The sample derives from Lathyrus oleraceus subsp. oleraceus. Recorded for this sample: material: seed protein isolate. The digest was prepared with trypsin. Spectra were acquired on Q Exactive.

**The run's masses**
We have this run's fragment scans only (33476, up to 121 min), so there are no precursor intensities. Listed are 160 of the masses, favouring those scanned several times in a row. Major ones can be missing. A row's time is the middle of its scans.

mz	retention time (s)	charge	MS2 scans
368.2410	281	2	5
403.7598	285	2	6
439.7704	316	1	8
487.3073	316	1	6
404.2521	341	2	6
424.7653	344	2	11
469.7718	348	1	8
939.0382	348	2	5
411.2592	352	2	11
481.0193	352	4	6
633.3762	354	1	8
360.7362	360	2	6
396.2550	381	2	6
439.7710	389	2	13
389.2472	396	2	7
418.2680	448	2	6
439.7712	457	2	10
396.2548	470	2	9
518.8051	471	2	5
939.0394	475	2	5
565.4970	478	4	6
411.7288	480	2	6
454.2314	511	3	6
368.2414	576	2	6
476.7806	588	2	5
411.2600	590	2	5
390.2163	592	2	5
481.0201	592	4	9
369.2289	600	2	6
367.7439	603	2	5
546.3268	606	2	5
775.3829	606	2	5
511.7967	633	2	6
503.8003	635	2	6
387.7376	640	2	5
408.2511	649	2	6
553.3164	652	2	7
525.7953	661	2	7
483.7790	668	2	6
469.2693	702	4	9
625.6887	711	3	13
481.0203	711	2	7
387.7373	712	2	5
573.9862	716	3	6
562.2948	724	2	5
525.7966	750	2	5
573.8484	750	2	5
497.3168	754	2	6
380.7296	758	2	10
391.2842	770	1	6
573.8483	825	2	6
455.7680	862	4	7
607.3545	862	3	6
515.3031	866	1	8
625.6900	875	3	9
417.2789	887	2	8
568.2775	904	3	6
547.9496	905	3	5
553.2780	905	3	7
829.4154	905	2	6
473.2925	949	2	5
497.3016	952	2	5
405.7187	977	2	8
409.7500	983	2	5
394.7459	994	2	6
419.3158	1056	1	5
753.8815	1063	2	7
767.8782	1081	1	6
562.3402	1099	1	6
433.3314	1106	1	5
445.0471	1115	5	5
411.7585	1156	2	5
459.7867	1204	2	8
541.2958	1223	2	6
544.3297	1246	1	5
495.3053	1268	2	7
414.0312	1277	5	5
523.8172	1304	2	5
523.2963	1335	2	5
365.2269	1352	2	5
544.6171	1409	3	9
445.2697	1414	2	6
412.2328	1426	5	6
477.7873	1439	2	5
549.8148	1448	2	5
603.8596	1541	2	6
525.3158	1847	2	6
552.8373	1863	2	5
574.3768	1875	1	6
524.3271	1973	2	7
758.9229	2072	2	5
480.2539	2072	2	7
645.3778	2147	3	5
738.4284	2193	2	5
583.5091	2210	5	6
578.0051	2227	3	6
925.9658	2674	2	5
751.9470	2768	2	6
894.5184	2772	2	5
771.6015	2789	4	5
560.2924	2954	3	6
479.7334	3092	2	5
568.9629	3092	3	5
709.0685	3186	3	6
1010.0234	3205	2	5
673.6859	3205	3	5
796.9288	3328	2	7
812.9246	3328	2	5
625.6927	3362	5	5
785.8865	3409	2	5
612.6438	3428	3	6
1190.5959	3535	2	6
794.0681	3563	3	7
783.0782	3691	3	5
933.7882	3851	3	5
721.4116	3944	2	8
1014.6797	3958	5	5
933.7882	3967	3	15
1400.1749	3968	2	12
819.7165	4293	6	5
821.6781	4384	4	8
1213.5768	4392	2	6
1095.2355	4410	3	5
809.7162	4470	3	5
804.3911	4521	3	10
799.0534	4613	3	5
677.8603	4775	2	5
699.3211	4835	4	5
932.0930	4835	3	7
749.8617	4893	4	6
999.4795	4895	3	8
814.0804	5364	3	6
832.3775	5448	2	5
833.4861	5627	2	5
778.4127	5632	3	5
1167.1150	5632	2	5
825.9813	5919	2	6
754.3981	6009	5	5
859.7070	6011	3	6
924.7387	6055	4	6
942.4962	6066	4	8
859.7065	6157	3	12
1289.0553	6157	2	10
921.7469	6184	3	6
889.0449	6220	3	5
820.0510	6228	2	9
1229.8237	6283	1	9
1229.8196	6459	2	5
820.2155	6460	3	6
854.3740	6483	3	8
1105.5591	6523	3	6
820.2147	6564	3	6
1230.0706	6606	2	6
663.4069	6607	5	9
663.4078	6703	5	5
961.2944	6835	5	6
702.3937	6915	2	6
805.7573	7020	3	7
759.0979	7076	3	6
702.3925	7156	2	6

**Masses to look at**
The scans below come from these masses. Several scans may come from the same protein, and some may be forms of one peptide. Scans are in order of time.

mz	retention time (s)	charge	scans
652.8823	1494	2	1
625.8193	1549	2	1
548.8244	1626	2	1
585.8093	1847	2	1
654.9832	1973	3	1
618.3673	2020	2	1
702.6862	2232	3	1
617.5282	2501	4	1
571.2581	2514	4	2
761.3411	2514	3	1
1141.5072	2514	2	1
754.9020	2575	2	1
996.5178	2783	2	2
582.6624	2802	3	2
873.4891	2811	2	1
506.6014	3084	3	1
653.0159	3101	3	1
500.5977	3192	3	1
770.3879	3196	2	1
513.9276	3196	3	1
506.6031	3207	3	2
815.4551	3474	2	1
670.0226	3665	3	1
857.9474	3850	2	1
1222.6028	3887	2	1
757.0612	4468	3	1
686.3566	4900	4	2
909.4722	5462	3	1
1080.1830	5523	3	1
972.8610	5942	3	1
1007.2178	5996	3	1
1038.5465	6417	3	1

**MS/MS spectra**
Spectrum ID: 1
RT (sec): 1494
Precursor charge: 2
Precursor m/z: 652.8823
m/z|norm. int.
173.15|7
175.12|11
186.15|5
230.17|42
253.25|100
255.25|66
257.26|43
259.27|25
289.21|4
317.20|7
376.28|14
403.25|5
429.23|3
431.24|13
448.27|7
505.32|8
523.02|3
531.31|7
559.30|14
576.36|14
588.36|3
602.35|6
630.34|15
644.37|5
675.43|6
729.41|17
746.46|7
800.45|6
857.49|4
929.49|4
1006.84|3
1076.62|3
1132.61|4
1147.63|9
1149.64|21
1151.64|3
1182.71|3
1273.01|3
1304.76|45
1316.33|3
Assignment: (+229.16)-SNQAVAEK(+229.16)
Match confidence: 99%
Source protein: Alpha-glucan water dikinase 1 (KIW84_043385, A0A9D4XFA3)
Labelled peaks:
376.28,y1
505.32,y2
576.36,y3
675.43,y4
746.46,y5
317.20,b1
431.24,b2
559.30,b3
630.34,b4
729.41,b5
800.45,b6
929.49,b7
857.49,y6-NH3
289.21,a1
403.25,a2
531.31,a3
602.35,a4
644.37,precursor-NH3++
1304.76,precursor
230.17,tag ion

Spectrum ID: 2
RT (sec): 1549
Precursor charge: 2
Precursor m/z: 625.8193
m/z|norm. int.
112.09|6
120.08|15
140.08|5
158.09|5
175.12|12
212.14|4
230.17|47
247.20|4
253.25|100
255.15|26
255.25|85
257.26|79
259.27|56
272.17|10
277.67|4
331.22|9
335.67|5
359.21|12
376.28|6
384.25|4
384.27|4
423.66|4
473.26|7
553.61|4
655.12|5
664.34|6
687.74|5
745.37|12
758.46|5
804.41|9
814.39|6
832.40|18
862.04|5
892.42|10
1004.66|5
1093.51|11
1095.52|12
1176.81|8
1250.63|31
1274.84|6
Assignment: (+229.16)-ENNTGSFPR
Match confidence: 95%
Source protein: Peptidase M16C associated domain-containing protein (KIW84_046508, A0A9D4XR61)
Labelled peaks:
175.12,y1
272.17,y2
664.34,y6
892.42,y8
359.21,b1
473.26,b2
745.37,b5
832.40,b6
158.09,y1-NH3
255.15,y2-NH3
814.39,b6-H2O
331.22,a1
804.41,a6
1250.63,precursor
112.09,imm R-NH3
120.08,imm F
230.17,tag ion

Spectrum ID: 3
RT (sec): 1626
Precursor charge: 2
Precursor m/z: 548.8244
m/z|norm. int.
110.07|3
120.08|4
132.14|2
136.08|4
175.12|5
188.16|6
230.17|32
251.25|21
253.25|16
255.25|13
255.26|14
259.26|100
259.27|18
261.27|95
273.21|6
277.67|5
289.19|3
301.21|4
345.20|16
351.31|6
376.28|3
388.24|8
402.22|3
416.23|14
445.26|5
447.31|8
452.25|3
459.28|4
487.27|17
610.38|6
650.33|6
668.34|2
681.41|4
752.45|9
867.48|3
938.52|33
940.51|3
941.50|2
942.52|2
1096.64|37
Assignment: no peptide assigned

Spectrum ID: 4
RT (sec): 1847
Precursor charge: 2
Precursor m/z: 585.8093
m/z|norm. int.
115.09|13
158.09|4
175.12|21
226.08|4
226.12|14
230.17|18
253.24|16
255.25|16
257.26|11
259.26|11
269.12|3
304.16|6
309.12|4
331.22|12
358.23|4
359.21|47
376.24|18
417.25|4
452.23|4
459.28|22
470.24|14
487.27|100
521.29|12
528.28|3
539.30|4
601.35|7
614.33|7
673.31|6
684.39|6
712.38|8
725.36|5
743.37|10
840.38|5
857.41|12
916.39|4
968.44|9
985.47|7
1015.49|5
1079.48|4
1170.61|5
Assignment: (+229.16)-QYFQAER
Match confidence: 40%
Other candidates: something else, probability 60%
Source protein: Alpha-glucan water dikinase 1 (KIW84_043385, A0A9D4XFA3), if the peptide is right
Labelled peaks:
175.12,y1
304.16,y2
358.23,b1
521.29,b2
158.09,y1-NH3
1170.61,precursor
230.17,tag ion

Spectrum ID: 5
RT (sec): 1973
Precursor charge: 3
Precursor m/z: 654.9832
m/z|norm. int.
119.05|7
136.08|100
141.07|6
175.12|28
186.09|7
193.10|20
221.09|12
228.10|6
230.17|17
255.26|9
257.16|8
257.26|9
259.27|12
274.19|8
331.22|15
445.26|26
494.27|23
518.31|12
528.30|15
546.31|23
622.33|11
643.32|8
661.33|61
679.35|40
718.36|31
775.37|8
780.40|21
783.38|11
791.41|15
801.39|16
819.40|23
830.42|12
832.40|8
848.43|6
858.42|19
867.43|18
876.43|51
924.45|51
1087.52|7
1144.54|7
Assignment: (+229.16)-TNTDGTGYGSTGQGYVR
Match confidence: 99%
Source protein: Dehydrin DHN3 (DHN3, P28641)
Labelled peaks:
175.12,y1
274.19,y2
494.27,y4
622.33,y5
679.35,y6
780.40,y7
867.43,y8
924.45,y9
1087.52,y10
1144.54,y11
331.22,b1
445.26,b2
546.31,b3
661.33,b4
718.36,b5
819.40,b6
876.43,b7
257.16,y2-NH3
528.30,b3-H2O
643.32,b4-H2O
801.39,b6-H2O
858.42,b7-H2O
518.31,a3
791.41,a6
848.43,a7
186.09,int. GQ
193.10,int. GY-CO
221.09,int. GY
136.08,imm Y
230.17,tag ion

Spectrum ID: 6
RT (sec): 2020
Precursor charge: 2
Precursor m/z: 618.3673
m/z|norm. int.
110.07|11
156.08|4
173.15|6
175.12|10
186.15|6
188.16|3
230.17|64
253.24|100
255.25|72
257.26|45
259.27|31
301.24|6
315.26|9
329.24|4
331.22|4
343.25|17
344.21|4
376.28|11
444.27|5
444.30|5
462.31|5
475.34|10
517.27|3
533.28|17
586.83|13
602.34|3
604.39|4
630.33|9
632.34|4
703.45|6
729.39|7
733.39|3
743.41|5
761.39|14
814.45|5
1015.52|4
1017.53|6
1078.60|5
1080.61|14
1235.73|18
Assignment: (+229.16)-TSDVEVK(+229.16)
Match confidence: 90%
Source protein: Alpha-glucan water dikinase 1 (KIW84_043385, A0A9D4XFA3)
Labelled peaks:
376.28,y1
475.34,y2
604.39,y3
703.45,y4
331.22,b1
533.28,b3
632.34,b4
761.39,b5
733.39,a5
1235.73,precursor
230.17,tag ion

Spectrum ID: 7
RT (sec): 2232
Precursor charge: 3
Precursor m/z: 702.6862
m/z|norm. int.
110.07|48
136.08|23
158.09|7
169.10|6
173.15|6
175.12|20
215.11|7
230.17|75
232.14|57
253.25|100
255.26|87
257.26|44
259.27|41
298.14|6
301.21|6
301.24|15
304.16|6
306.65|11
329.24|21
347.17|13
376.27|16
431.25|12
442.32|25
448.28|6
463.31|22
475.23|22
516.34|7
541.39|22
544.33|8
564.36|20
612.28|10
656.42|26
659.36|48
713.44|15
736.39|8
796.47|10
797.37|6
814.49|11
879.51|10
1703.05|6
Assignment: (+229.16)-VLVDGTTGSSYNAHGAN(+0.98)GR
Match confidence: 99%
Source protein: Protein EXORDIUM-like 2 (KIW84_072514, A0A9D4ZV85)
Labelled peaks:
175.12,y1
232.14,y2
347.17,y3
475.23,y5
612.28,y6
306.65,y6++
797.37,y8
329.24,b1
442.32,b2
541.39,b3
656.42,b4
713.44,b5
814.49,b6
158.09,y1-NH3
215.11,y2-NH3
796.47,b6-H2O
301.24,a1
110.07,imm H
136.08,imm Y
230.17,tag ion

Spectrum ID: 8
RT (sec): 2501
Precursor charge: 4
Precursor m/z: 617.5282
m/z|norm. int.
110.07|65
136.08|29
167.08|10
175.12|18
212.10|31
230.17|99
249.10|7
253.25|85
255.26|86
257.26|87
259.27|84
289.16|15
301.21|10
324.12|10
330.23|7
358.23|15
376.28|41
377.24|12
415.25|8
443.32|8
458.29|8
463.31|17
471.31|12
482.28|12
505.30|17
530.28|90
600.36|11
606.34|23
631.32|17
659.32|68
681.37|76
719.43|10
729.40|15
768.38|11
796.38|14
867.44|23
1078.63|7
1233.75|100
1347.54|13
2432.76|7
Assignment: [+229.1629]-ANDEHPNLC[+45.9877]ESDADC[+45.9877]RK[+229.1629]
Match confidence: 90%
Source protein: Albumin-1 D (P62929)
Labelled peaks:
376.28,y1
681.37,y3
867.44,y5
1347.54,y9
301.21,b1
415.25,b2
530.28,b3
659.32,b4
796.38,b5
631.32,a4
768.38,a5
110.07,imm H
230.17,tag ion

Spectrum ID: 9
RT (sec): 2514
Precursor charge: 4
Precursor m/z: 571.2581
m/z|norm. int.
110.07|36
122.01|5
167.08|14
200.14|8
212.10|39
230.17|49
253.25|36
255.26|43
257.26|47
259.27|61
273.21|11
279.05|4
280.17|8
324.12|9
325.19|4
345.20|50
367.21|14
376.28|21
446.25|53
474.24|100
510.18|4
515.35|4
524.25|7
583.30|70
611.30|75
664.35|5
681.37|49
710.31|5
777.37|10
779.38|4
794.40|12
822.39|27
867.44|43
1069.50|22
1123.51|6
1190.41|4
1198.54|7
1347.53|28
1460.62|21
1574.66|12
Against scan 8, this peptide measures about 185.08 Da lighter. Recurring here: that scan's y1, y3, y5 and y9. Shifted by that mass: that scan's b3 to 345.20 (b1 here), b4 to 474.24 (b2 here), b5 to 611.30 (b3 here).
Assignment: [+229.1629]-DEHPNLC[+45.9877]ESDADC[+45.9877]RK[+229.1629]
Match confidence: 90%
Source protein: Albumin-1 D (P62929)
Labelled peaks:
376.28,y1
681.37,y3
867.44,y5
1069.50,y7
1198.54,y8
1347.53,y9
1460.62,y10
1574.66,y11
345.20,b1
474.24,b2
611.30,b3
822.39,b5
515.35,y2-NH3
664.35,y3-NH3
779.38,y4-NH3
446.25,a2
583.30,a3
794.40,a5
212.10,int. PN
279.05,int. C[+45.9877]E
325.19,int. PNL
110.07,imm H
230.17,tag ion

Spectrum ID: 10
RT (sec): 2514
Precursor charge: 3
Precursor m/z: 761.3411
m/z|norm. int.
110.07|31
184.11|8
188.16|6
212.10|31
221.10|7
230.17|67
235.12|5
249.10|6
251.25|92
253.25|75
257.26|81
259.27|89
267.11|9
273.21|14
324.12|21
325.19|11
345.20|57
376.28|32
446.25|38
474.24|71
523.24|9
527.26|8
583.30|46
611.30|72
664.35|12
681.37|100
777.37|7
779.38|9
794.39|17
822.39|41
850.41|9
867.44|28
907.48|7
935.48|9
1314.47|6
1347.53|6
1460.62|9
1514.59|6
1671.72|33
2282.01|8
Same neutral mass as scan 9, in a different charge state and at about the same time. Shared peaks include that scan's b2, b3, b5, y1, y3, y5, y9 and y10.
Assignment: [+229.1629]-DEHPNLC[+45.9877]ESDADC[+45.9877]RK[+229.1629]
Match confidence: 90%
Source protein: Albumin-1 D (P62929)
Labelled peaks:
376.28,y1
681.37,y3
867.44,y5
1347.53,y9
1460.62,y10
1671.72,y12
345.20,b1
474.24,b2
611.30,b3
822.39,b5
935.48,b6
664.35,y3-NH3
779.38,y4-NH3
850.41,y5-NH3
446.25,a2
583.30,a3
794.39,a5
907.48,a6
2282.01,precursor
184.11,int. PN-CO
212.10,int. PN
235.12,int. HP
249.10,int. EH-H2O
267.11,int. EH
325.19,int. PNL
110.07,imm H
230.17,tag ion

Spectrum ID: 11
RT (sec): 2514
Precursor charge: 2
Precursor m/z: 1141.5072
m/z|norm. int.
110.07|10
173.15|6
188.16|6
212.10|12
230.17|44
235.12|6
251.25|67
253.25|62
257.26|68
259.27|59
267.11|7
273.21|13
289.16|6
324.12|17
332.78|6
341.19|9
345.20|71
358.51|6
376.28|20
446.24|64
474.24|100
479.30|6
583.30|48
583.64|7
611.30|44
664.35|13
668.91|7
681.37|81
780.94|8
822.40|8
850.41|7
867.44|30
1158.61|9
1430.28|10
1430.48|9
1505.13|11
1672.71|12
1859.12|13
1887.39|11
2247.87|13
Same neutral mass as scan 10, in a different charge state and at about the same time. The peaks in common include that scan's b1, b2, b3, b5, y1, y3 and y5.
Assignment: [+229.1629]-DEHPNLC[+45.9877]ESDADC[+45.9877]RK[+229.1629]
Match confidence: 90%
Source protein: Albumin-1 D (P62929)
Labelled peaks:
376.28,y1
681.37,y3
867.44,y5
345.20,b1
474.24,b2
611.30,b3
822.40,b5
664.35,y3-NH3
850.41,y5-NH3
446.24,a2
583.30,a3
212.10,int. PN
235.12,int. HP
267.11,int. EH
110.07,imm H
230.17,tag ion

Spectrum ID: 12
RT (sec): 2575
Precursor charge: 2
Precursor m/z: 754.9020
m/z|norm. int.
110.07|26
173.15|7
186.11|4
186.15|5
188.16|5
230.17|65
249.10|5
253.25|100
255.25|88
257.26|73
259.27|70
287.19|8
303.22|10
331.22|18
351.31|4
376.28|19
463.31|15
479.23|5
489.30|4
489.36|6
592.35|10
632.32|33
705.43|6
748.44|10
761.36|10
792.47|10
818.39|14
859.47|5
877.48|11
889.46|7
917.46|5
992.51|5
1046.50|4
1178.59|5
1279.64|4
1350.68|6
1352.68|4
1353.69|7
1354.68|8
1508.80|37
Assignment: (+229.16)-TWDEGVESK(+229.16)
Match confidence: 99%
Source protein: Glutaredoxin-dependent peroxiredoxin (prx, Q6KBB1)
Labelled peaks:
376.28,y1
463.31,y2
592.35,y3
748.44,y5
877.48,y6
992.51,y7
1178.59,y8
331.22,b1
632.32,b3
761.36,b4
818.39,b5
917.46,b6
1046.50,b7
859.47,y6-H2O
303.22,a1
489.30,a2
889.46,a6
1508.80,precursor
230.17,tag ion

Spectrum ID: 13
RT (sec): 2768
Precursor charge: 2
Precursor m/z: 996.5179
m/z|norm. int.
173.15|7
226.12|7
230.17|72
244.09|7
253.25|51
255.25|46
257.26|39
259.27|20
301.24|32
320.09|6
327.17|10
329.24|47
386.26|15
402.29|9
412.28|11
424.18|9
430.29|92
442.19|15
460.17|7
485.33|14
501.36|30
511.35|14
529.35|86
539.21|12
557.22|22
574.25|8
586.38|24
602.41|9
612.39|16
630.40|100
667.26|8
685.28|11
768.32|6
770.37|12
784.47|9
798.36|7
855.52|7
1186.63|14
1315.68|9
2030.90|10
Assignment: unknown

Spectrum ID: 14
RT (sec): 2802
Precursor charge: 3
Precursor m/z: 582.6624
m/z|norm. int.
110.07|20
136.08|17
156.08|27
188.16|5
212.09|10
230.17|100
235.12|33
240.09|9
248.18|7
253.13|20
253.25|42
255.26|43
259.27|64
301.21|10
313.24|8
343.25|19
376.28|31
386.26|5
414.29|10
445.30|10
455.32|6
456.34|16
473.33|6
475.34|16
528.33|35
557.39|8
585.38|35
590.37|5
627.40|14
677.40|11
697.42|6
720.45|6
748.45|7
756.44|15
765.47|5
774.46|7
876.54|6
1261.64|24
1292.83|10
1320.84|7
Assignment: (+229.16)-ALNVEESPSDVK(+229.16)
Match confidence: 99%
Source protein: Glutaredoxin-dependent peroxiredoxin (prx, Q6KBB1)
Labelled peaks:
376.28,y1
475.34,y2
590.37,y3
677.40,y4
774.46,y5
301.21,b1
414.29,b2
528.33,b3
627.40,b4
756.44,b5
230.17,tag ion

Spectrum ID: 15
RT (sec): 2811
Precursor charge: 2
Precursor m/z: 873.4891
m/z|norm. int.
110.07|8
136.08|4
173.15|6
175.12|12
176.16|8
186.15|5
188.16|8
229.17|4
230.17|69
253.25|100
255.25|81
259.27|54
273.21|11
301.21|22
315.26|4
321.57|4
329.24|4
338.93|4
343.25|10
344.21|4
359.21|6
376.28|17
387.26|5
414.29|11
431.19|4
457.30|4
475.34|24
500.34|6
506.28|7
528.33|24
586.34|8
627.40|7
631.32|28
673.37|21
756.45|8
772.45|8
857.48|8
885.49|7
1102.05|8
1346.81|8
The same neutral mass as scan 14, at another charge and at about the same time. Shared peaks include scan 14's b1, b2, b3, b4, b5, y1 and y2.
Assignment: (+229.16)-ALNVEESPSDVK(+229.16)
Match confidence: 99%
Source protein: Glutaredoxin-dependent peroxiredoxin (prx, Q6KBB1)
Labelled peaks:
376.28,y1
475.34,y2
301.21,b1
414.29,b2
528.33,b3
627.40,b4
756.45,b5
885.49,b6
273.21,a1
500.34,a3
230.17,tag ion

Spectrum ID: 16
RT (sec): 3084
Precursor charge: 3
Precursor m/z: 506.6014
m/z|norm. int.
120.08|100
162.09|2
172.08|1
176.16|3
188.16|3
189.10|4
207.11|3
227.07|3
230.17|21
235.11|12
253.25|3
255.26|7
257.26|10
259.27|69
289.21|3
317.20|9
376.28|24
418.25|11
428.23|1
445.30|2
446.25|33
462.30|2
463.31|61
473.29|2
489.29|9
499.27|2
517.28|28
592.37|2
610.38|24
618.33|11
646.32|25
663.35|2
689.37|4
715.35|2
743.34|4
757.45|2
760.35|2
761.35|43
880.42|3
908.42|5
Assignment: (+229.16)-SEAEDFFSK(+229.16)
Match confidence: 99%
Source protein: Albumin-1 D (P62929)
Labelled peaks:
376.28,y1
463.31,y2
610.38,y3
757.45,y4
317.20,b1
446.25,b2
517.28,b3
646.32,b4
761.35,b5
908.42,b6
445.30,y2-H2O
592.37,y3-H2O
428.23,b2-H2O
499.27,b3-H2O
743.34,b5-H2O
289.21,a1
418.25,a2
489.29,a3
618.33,a4
880.42,a6
207.11,int. FS-CO
235.11,int. FS
120.08,imm F
230.17,tag ion

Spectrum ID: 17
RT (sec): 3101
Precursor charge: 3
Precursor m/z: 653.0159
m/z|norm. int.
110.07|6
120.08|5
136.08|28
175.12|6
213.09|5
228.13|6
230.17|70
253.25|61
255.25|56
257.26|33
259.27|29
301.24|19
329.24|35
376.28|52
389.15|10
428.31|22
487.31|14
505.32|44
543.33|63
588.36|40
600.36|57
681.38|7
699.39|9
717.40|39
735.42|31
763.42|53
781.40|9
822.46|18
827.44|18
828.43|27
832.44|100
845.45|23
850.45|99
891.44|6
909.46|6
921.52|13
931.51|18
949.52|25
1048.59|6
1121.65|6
Assignment: (+229.16)-VVDGYSVVQEM(+15.99)EK(+229.16)
Match confidence: 99%
Source protein: Peptidyl-prolyl cis-trans isomerase (KIW84_030269, A0A9D5ATP2)
Labelled peaks:
376.28,y1
505.32,y2
781.40,y4
909.46,y5
329.24,b1
428.31,b2
543.33,b3
600.36,b4
763.42,b5
850.45,b6
949.52,b7
1048.59,b8
487.31,y2-H2O
588.36,y3-CH4SO
717.40,y4-CH4SO
845.45,y5-CH4SO
891.44,y5-H2O
832.44,b6-H2O
931.51,b7-H2O
301.24,a1
735.42,a5
822.46,a6
921.52,a7
228.13,int. VQ
136.08,imm Y
230.17,tag ion

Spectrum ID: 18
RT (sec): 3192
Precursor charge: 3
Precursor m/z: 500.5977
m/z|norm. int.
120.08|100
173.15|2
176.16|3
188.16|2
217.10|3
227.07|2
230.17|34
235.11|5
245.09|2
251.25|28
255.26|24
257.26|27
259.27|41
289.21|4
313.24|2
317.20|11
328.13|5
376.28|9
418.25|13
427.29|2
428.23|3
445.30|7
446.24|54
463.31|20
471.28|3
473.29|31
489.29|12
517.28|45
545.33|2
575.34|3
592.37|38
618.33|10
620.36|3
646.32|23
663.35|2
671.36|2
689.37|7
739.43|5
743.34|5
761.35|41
Against scan 16, the neutral mass is about 18.01 Da lighter. Shared peaks include scan 16's b1, b2, b3, b4, b5 and y1. Shifted by that mass: that scan's y2 to 445.30, y3 to 592.37, y4 to 739.43.
Assignment: (+229.16)-SEAEDFFS(-18.01)K(+229.16)
Match confidence: 85%
Other candidates: something else, probability 15%
Source protein: Albumin-1 D (P62929)
Labelled peaks:
376.28,y1
445.30,y2
592.37,y3
739.43,y4
317.20,b1
446.24,b2
517.28,b3
646.32,b4
761.35,b5
427.29,y2-H2O
575.34,y3-NH3
428.23,b2-H2O
743.34,b5-H2O
289.21,a1
418.25,a2
489.29,a3
618.33,a4
217.10,int. FS(-18.01)
120.08,imm F
230.17,tag ion

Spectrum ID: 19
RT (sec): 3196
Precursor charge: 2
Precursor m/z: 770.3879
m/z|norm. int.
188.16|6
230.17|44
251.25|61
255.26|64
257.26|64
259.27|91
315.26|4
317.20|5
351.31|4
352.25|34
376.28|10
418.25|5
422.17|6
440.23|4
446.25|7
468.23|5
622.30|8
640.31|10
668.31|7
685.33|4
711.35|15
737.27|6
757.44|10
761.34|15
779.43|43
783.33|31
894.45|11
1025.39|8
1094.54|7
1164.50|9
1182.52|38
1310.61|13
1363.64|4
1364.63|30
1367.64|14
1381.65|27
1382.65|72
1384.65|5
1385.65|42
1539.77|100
Assignment: (+229.16)-SEAEDFFSK(+229.16) with a sodium ion in place of a proton (+21.982 Da); the site is not settled
Match confidence: 40%
Other candidates: something else, probability 60%
Source protein: Albumin-1 D (P62929), if the peptide is right
Labelled peaks:
376.28,y1
757.44,y4
894.45,y5
1094.54,y7
317.20,b1
446.25,b2
783.33,b5
1164.50,b8
418.25,a2
1539.77,precursor
230.17,tag ion

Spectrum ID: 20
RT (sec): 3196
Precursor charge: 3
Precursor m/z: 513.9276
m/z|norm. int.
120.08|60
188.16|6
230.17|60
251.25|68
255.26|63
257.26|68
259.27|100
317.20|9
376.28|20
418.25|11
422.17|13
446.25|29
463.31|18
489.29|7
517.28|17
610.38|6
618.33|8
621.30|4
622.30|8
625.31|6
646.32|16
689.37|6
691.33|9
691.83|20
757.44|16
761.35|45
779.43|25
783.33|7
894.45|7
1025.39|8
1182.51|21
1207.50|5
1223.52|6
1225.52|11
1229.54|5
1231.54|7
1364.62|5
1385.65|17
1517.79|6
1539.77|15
Relative to scan 16, this peptide measures about 21.98 Da heavier. The peaks in common include scan 16's b1, b2, b3, b4, y1, y2, y3 and y4. Shifted by that mass: scan 16's b5 to 783.33.
Assignment: (+229.16)-SEAEDFFSK(+229.16) with a sodium ion in place of a proton (+21.982 Da) (unlocalised)
Match confidence: 90%
Source protein: Albumin-1 D (P62929)
Labelled peaks:
376.28,y1
463.31,y2
610.38,y3
757.44,y4
894.45,y5
317.20,b1
446.25,b2
517.28,b3
646.32,b4
783.33,b5
418.25,a2
489.29,a3
618.33,a4
1539.77,precursor
120.08,imm F
230.17,tag ion

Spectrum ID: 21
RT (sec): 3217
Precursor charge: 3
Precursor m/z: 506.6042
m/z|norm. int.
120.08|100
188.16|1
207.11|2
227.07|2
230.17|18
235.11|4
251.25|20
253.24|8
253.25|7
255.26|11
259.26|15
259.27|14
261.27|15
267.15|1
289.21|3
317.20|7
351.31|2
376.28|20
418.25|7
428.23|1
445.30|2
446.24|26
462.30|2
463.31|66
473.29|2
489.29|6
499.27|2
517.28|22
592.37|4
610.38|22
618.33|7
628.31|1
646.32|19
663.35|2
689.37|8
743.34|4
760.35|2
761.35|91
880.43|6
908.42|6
The same precursor as scan 16, but 2 min later. Shared peaks include that scan's b2, b3, b4, b5, b6, y1, y2 and y3.
Assignment: (+229.16)-SEAEDFFSK(+229.16)
Match confidence: 99%
Source protein: Albumin-1 D (P62929)
Labelled peaks:
376.28,y1
463.31,y2
610.38,y3
317.20,b1
446.24,b2
517.28,b3
646.32,b4
761.35,b5
908.42,b6
445.30,y2-H2O
592.37,y3-H2O
428.23,b2-H2O
499.27,b3-H2O
628.31,b4-H2O
743.34,b5-H2O
289.21,a1
418.25,a2
489.29,a3
618.33,a4
880.43,a6
207.11,int. FS-CO
235.11,int. FS
120.08,imm F
230.17,tag ion

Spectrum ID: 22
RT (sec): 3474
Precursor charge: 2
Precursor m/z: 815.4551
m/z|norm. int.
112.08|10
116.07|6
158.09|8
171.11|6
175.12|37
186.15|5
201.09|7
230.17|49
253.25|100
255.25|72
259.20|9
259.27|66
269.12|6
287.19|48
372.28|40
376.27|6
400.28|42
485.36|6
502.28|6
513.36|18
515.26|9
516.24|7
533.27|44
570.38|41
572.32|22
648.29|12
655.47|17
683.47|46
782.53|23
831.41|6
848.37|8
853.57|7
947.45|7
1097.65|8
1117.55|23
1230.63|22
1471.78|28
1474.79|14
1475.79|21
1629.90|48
Assignment: (+229.16)-GIIGLVAEDQTER
Match confidence: 75%
Other candidates: something else, probability 25%
Labelled peaks:
175.12,y1
533.27,y4
648.29,y5
848.37,y7
947.45,y8
1117.55,y10
1230.63,y11
287.19,b1
400.28,b2
513.36,b3
570.38,b4
683.47,b5
782.53,b6
853.57,b7
1097.65,b9
158.09,y1-NH3
515.26,y4-H2O
516.24,y4-NH3
259.20,a1
372.28,a2
485.36,a3
655.47,a5
1629.90,precursor
171.11,int. IG
201.09,int. AE
230.17,tag ion

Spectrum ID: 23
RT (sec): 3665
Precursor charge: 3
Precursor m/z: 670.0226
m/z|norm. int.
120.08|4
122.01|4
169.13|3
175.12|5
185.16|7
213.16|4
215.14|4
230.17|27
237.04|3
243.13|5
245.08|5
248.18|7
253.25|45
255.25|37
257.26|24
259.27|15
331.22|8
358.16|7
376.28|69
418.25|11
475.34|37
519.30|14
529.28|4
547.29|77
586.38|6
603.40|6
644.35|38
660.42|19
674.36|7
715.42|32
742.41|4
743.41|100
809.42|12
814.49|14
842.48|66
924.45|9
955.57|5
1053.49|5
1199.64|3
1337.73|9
Assignment: [+229.1629]-TSEPVVIEDC[+45.9877]GQVK[+229.1629]
Match confidence: 90%
Source protein: Peptidyl-prolyl cis-trans isomerase (KIW84_030269, A0A9D5ATP2)
Labelled peaks:
376.28,y1
475.34,y2
603.40,y3
660.42,y4
809.42,y5
924.45,y6
1053.49,y7
331.22,b1
418.25,b2
547.29,b3
644.35,b4
743.41,b5
842.48,b6
955.57,b7
1199.64,b9
586.38,y3-NH3
529.28,b3-H2O
519.30,a3
715.42,a5
814.49,a6
185.16,int. VI-CO
213.16,int. VI
215.14,int. IE-CO
243.13,int. IE
245.08,int. ED
358.16,int. IED
230.17,tag ion

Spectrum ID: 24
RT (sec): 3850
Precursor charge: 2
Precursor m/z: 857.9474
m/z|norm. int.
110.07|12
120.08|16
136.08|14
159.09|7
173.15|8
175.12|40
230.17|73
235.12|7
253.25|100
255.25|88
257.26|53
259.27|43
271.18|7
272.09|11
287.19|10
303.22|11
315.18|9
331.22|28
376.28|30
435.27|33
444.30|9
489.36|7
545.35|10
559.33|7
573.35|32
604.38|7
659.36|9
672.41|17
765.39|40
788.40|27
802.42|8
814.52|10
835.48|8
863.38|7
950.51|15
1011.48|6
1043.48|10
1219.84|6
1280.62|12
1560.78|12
Assignment: (+229.16)-TLEVYDGTGDFLR
Match confidence: 99%
Source protein: Peptidase M16C associated domain-containing protein (KIW84_046508, A0A9D4XR61)
Labelled peaks:
175.12,y1
435.27,y3
765.39,y7
1043.48,y9
331.22,b1
444.30,b2
573.35,b3
672.41,b4
835.48,b5
950.51,b6
1280.62,b10
271.18,y2-NH3
863.38,y8-NH3
303.22,a1
545.35,a3
120.08,imm F
136.08,imm Y
230.17,tag ion

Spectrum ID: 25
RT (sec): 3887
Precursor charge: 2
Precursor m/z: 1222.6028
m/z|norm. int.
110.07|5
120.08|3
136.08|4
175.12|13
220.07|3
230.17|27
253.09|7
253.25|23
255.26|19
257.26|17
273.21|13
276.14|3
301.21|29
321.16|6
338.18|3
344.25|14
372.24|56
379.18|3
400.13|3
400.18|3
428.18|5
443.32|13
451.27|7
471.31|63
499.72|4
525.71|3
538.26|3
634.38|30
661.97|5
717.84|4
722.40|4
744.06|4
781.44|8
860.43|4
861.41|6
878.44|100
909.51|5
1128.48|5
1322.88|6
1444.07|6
Assignment: (+229.16)-AAVYFQQAVDEDPSNELYR
Match confidence: 99%
Source protein: Guanine nucleotide-binding protein alpha subunit (KIW84_042485, A0A9D4XCN1)
Labelled peaks:
175.12,y1
338.18,y2
451.27,y3
878.44,y7
301.21,b1
372.24,b2
471.31,b3
634.38,b4
781.44,b5
909.51,b6
321.16,y2-NH3
860.43,y7-H2O
861.41,y7-NH3
273.21,a1
344.25,a2
443.32,a3
276.14,int. FQ
428.18,int. PSNE
538.26,int. VYFQ
120.08,imm F
136.08,imm Y
230.17,tag ion

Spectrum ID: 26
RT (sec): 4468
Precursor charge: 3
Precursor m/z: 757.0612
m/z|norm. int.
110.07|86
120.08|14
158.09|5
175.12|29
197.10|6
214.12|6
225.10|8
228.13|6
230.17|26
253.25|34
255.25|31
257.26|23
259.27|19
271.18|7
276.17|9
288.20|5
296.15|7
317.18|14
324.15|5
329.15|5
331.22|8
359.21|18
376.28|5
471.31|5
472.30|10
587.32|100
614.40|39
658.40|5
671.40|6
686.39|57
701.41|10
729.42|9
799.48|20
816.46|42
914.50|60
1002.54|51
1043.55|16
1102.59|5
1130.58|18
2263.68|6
Assignment: (+229.16)-ELDVLDESHWSDVNLLR
Match confidence: 99%
Source protein: NAD-dependent epimerase/dehydratase domain-containing protein (KIW84_033836, A0A9D4Y2E9)
Labelled peaks:
175.12,y1
288.20,y2
614.40,y5
729.42,y6
816.46,y7
1002.54,y8
359.21,b1
472.30,b2
587.32,b3
686.39,b4
799.48,b5
914.50,b6
1043.55,b7
1130.58,b8
158.09,y1-NH3
271.18,y2-NH3
331.22,a1
658.40,a4
1102.59,a8
197.10,int. SH-CO
214.12,int. VN
225.10,int. SH
228.13,int. NL
296.15,int. HW-CO
324.15,int. HW
329.15,int. DVN
110.07,imm H
230.17,tag ion

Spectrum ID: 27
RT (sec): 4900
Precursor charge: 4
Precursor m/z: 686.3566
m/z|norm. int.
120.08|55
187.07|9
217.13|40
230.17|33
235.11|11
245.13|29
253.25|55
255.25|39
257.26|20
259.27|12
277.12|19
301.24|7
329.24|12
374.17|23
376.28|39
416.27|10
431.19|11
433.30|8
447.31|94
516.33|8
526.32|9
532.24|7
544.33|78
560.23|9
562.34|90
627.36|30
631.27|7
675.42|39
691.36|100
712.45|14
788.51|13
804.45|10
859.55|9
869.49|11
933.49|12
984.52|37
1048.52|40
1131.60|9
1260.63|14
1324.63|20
Assignment: (+229.16)-VSQM(+15.99)IEDFEPFEGEALLDAK(+229.16)
Match confidence: 99%
Source protein: Elongation factor 1-gamma (KIW84_015908, A0A9D5BRZ7)
Labelled peaks:
376.28,y1
447.31,y2
562.34,y3
675.42,y4
788.51,y5
859.55,y6
329.24,b1
416.27,b2
544.33,b3
691.36,b4
804.45,b5
933.49,b6
1048.52,b7
1324.63,b9
526.32,b3-H2O
627.36,b4-CH4SO
869.49,b6-CH4SO
984.52,b7-CH4SO
1131.60,b8-CH4SO
1260.63,b9-CH4SO
301.24,a1
516.33,a3
187.07,int. EG
217.13,int. PF-CO
245.13,int. PF
277.12,int. FE
374.17,int. FEP
431.19,int. PFEG
560.23,int. PFEGE
631.27,int. PFEGEA
120.08,imm F
230.17,tag ion

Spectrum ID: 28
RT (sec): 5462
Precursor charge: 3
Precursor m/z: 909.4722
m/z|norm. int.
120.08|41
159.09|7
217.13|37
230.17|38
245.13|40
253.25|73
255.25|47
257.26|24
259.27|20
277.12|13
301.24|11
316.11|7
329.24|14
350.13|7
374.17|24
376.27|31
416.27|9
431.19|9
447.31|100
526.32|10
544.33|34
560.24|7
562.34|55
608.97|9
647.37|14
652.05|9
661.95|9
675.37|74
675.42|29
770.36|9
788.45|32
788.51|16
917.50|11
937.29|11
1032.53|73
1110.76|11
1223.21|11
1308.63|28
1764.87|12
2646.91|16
Relative to scan 27, this peptide measures about 16.00 Da lighter. Recurring here: scan 27's b1, b2, b3, y1, y2, y3, y4 and y5. Moved by the same mass: scan 27's b4 to 675.37, b5 to 788.45, b6 to 917.50, b7 to 1032.53, b9 to 1308.63.
Assignment: (+229.16)-VSQMIEDFEPFEGEALLDAK(+229.16)
Match confidence: 99%
Source protein: Elongation factor 1-gamma (KIW84_015908, A0A9D5BRZ7)
Labelled peaks:
376.27,y1
447.31,y2
562.34,y3
675.42,y4
788.51,y5
329.24,b1
416.27,b2
544.33,b3
675.37,b4
788.45,b5
917.50,b6
1032.53,b7
1308.63,b9
526.32,b3-H2O
301.24,a1
647.37,a4
217.13,int. PF-CO
245.13,int. PF
277.12,int. FE
316.11,int. EGE
374.17,int. FEP
431.19,int. PFEG
560.24,int. PFEGE
120.08,imm F
230.17,tag ion

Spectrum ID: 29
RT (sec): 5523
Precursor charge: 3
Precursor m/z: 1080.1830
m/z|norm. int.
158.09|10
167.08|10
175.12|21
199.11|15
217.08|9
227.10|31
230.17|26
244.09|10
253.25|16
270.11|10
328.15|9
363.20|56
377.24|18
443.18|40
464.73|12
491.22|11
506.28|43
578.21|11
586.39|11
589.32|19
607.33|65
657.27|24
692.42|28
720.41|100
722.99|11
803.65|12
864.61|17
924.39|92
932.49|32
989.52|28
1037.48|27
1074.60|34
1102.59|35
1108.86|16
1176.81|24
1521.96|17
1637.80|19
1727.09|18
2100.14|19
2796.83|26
Assignment: [+229.1629]-FETIPDGLPETDVDVTQDIPSLC[+45.9877]DSTR
Match confidence: 90%
Source protein: Glycosyltransferase (KIW84_022239, A0A9D4YEH6)
Labelled peaks:
175.12,y1
363.20,y3
924.39,y8
1037.48,y9
377.24,b1
506.28,b2
607.33,b3
720.41,b4
932.49,b6
989.52,b7
1102.59,b8
158.09,y1-NH3
589.32,b3-H2O
692.42,a4
1074.60,a8
199.11,int. PE-CO
217.08,int. TD
227.10,int. PE
244.09,int. QD
270.11,int. PDG
328.15,int. PET
443.18,int. PETD
657.27,int. PETDVD
230.17,tag ion

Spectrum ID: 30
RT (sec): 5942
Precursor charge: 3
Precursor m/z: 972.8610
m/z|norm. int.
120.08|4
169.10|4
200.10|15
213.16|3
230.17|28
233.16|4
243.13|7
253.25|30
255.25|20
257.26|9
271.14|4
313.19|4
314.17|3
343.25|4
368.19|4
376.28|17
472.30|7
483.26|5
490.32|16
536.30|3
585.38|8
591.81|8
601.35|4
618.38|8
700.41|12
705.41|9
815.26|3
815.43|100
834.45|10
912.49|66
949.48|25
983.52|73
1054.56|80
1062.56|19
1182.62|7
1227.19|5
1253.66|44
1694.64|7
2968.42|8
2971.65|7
Assignment: (+229.16)-IEIDDPAAQAIEFLVIDESQNK(+229.16)
Match confidence: 99%
Source protein: Alpha-glucan water dikinase 1 (KIW84_043385, A0A9D4XFA3)
Labelled peaks:
376.28,y1
490.32,y2
618.38,y3
705.41,y4
834.45,y5
949.48,y6
1062.56,y7
343.25,b1
472.30,b2
585.38,b3
700.41,b4
815.43,b5
912.49,b6
983.52,b7
1054.56,b8
1182.62,b9
1253.66,b10
601.35,y3-NH3
169.10,int. PA
200.10,int. AQ
213.16,int. LV
243.13,int. EI
271.14,int. AAQ
313.19,int. QAI
314.17,int. AIE
368.19,int. PAAQ
120.08,imm F
230.17,tag ion

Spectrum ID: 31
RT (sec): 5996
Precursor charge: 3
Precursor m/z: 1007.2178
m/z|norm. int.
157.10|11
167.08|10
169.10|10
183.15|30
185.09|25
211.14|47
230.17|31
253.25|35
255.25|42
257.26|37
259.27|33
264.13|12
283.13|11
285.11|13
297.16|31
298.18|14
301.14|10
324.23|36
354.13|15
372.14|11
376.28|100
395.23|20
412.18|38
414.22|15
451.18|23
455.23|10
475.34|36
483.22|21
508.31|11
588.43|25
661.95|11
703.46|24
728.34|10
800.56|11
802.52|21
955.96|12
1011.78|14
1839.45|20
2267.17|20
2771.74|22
Assignment: unknown

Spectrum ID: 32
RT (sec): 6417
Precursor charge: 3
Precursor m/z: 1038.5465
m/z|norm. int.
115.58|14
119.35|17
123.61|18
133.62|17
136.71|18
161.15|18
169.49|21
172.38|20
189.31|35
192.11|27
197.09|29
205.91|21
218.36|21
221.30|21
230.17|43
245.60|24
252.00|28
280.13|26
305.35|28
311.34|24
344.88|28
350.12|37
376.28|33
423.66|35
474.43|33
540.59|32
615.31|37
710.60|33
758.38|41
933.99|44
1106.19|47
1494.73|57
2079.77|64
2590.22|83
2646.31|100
Assignment: no confident match

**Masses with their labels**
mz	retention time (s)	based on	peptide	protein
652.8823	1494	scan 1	(+229.16)-SNQAVAEK(+229.16)	Alpha-glucan water dikinase 1 (A0A9D4XFA3)
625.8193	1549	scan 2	(+229.16)-ENNTGSFPR	Peptidase M16C associated domain-containing protein (A0A9D4XR61)
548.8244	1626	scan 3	no label	-
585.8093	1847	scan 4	(+229.16)-QYFQAER (only a guess)	Alpha-glucan water dikinase 1 (A0A9D4XFA3), if the peptide is right
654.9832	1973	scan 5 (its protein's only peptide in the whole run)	(+229.16)-TNTDGTGYGSTGQGYVR	DHN3 (rests on one peptide)
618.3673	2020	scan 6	(+229.16)-TSDVEVK(+229.16)	Alpha-glucan water dikinase 1 (A0A9D4XFA3)
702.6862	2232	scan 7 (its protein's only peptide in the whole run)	(+229.16)-VLVDGTTGSSYNAHGAN(+0.98)GR	Protein EXORDIUM-like 2 (A0A9D4ZV85) (rests on one peptide)
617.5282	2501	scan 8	[+229.1629]-ANDEHPNLC[+45.9877]ESDADC[+45.9877]RK[+229.1629]	Albumin-1 D (P62929)
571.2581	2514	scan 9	[+229.1629]-DEHPNLC[+45.9877]ESDADC[+45.9877]RK[+229.1629]	Albumin-1 D (P62929)
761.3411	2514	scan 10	[+229.1629]-DEHPNLC[+45.9877]ESDADC[+45.9877]RK[+229.1629]	Albumin-1 D (P62929)
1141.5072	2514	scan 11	[+229.1629]-DEHPNLC[+45.9877]ESDADC[+45.9877]RK[+229.1629]	Albumin-1 D (P62929)
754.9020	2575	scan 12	(+229.16)-TWDEGVESK(+229.16)	prx
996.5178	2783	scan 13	no label	-
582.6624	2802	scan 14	(+229.16)-ALNVEESPSDVK(+229.16)	prx
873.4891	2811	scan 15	(+229.16)-ALNVEESPSDVK(+229.16)	prx
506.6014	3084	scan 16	(+229.16)-SEAEDFFSK(+229.16)	Albumin-1 D (P62929)
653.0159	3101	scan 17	(+229.16)-VVDGYSVVQEM(+15.99)EK(+229.16)	Peptidyl-prolyl cis-trans isomerase (A0A9D5ATP2)
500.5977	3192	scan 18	(+229.16)-SEAEDFFS(-18.01)K(+229.16)	Albumin-1 D (P62929)
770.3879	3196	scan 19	(+229.16)-SEAEDFFSK(+229.16) with a sodium ion in place of a proton (+21.982 Da); the site is not settled (only a guess)	Albumin-1 D (P62929), if the peptide is right
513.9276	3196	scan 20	(+229.16)-SEAEDFFSK(+229.16) with a sodium ion in place of a proton (+21.982 Da) (unlocalised)	Albumin-1 D (P62929)
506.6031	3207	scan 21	(+229.16)-SEAEDFFSK(+229.16)	Albumin-1 D (P62929)
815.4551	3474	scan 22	(+229.16)-GIIGLVAEDQTER (uncertain)	-
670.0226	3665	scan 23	[+229.1629]-TSEPVVIEDC[+45.9877]GQVK[+229.1629]	Peptidyl-prolyl cis-trans isomerase (A0A9D5ATP2)
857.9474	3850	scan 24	(+229.16)-TLEVYDGTGDFLR	Peptidase M16C associated domain-containing protein (A0A9D4XR61)
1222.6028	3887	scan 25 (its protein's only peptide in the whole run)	(+229.16)-AAVYFQQAVDEDPSNELYR	Guanine nucleotide-binding protein alpha subunit (A0A9D4XCN1) (rests on one peptide)
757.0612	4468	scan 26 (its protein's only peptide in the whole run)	(+229.16)-ELDVLDESHWSDVNLLR	NAD-dependent epimerase/dehydratase domain-containing protein (A0A9D4Y2E9) (rests on one peptide)
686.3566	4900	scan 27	(+229.16)-VSQM(+15.99)IEDFEPFEGEALLDAK(+229.16)	Elongation factor 1-gamma (A0A9D5BRZ7)
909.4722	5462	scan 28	(+229.16)-VSQMIEDFEPFEGEALLDAK(+229.16)	Elongation factor 1-gamma (A0A9D5BRZ7)
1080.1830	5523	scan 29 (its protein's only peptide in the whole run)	[+229.1629]-FETIPDGLPETDVDVTQDIPSLC[+45.9877]DSTR	Glycosyltransferase (A0A9D4YEH6) (rests on one peptide)
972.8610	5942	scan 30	(+229.16)-IEIDDPAAQAIEFLVIDESQNK(+229.16)	Alpha-glucan water dikinase 1 (A0A9D4XFA3)
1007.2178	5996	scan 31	no label	-
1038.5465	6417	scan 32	no label	-

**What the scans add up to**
- Scans 1, 6 and 30: 3 peptides of Alpha-glucan water dikinase 1 (KIW84_043385, A0A9D4XFA3). These scans cover residues 170-191, 274-280 and 1213-1220 of its 1480 residues. Scan 4 may belong here too.
- Scans 2 and 24: 2 peptides of Peptidase M16C associated domain-containing protein (KIW84_046508, A0A9D4XR61). These scans cover residues 479-487 and 950-962 of its 1065 residues.
- Scans 8, 9, 10, 11, 16, 18, 20 and 21: 3 peptides of Albumin-1 D (P62929). These scans cover residues 68-84 and 109-117 of its 130 residues. Scan 19 may belong here too.
- Scans 12, 14 and 15: 2 peptides of Glutaredoxin-dependent peroxiredoxin (prx, Q6KBB1). These scans cover residues 51-59 and 177-188 of its 199 residues.
- Scans 17 and 23: 2 peptides of Peptidyl-prolyl cis-trans isomerase (KIW84_030269, A0A9D5ATP2). These scans cover residues 168-180 and 188-201 of its 203 residues.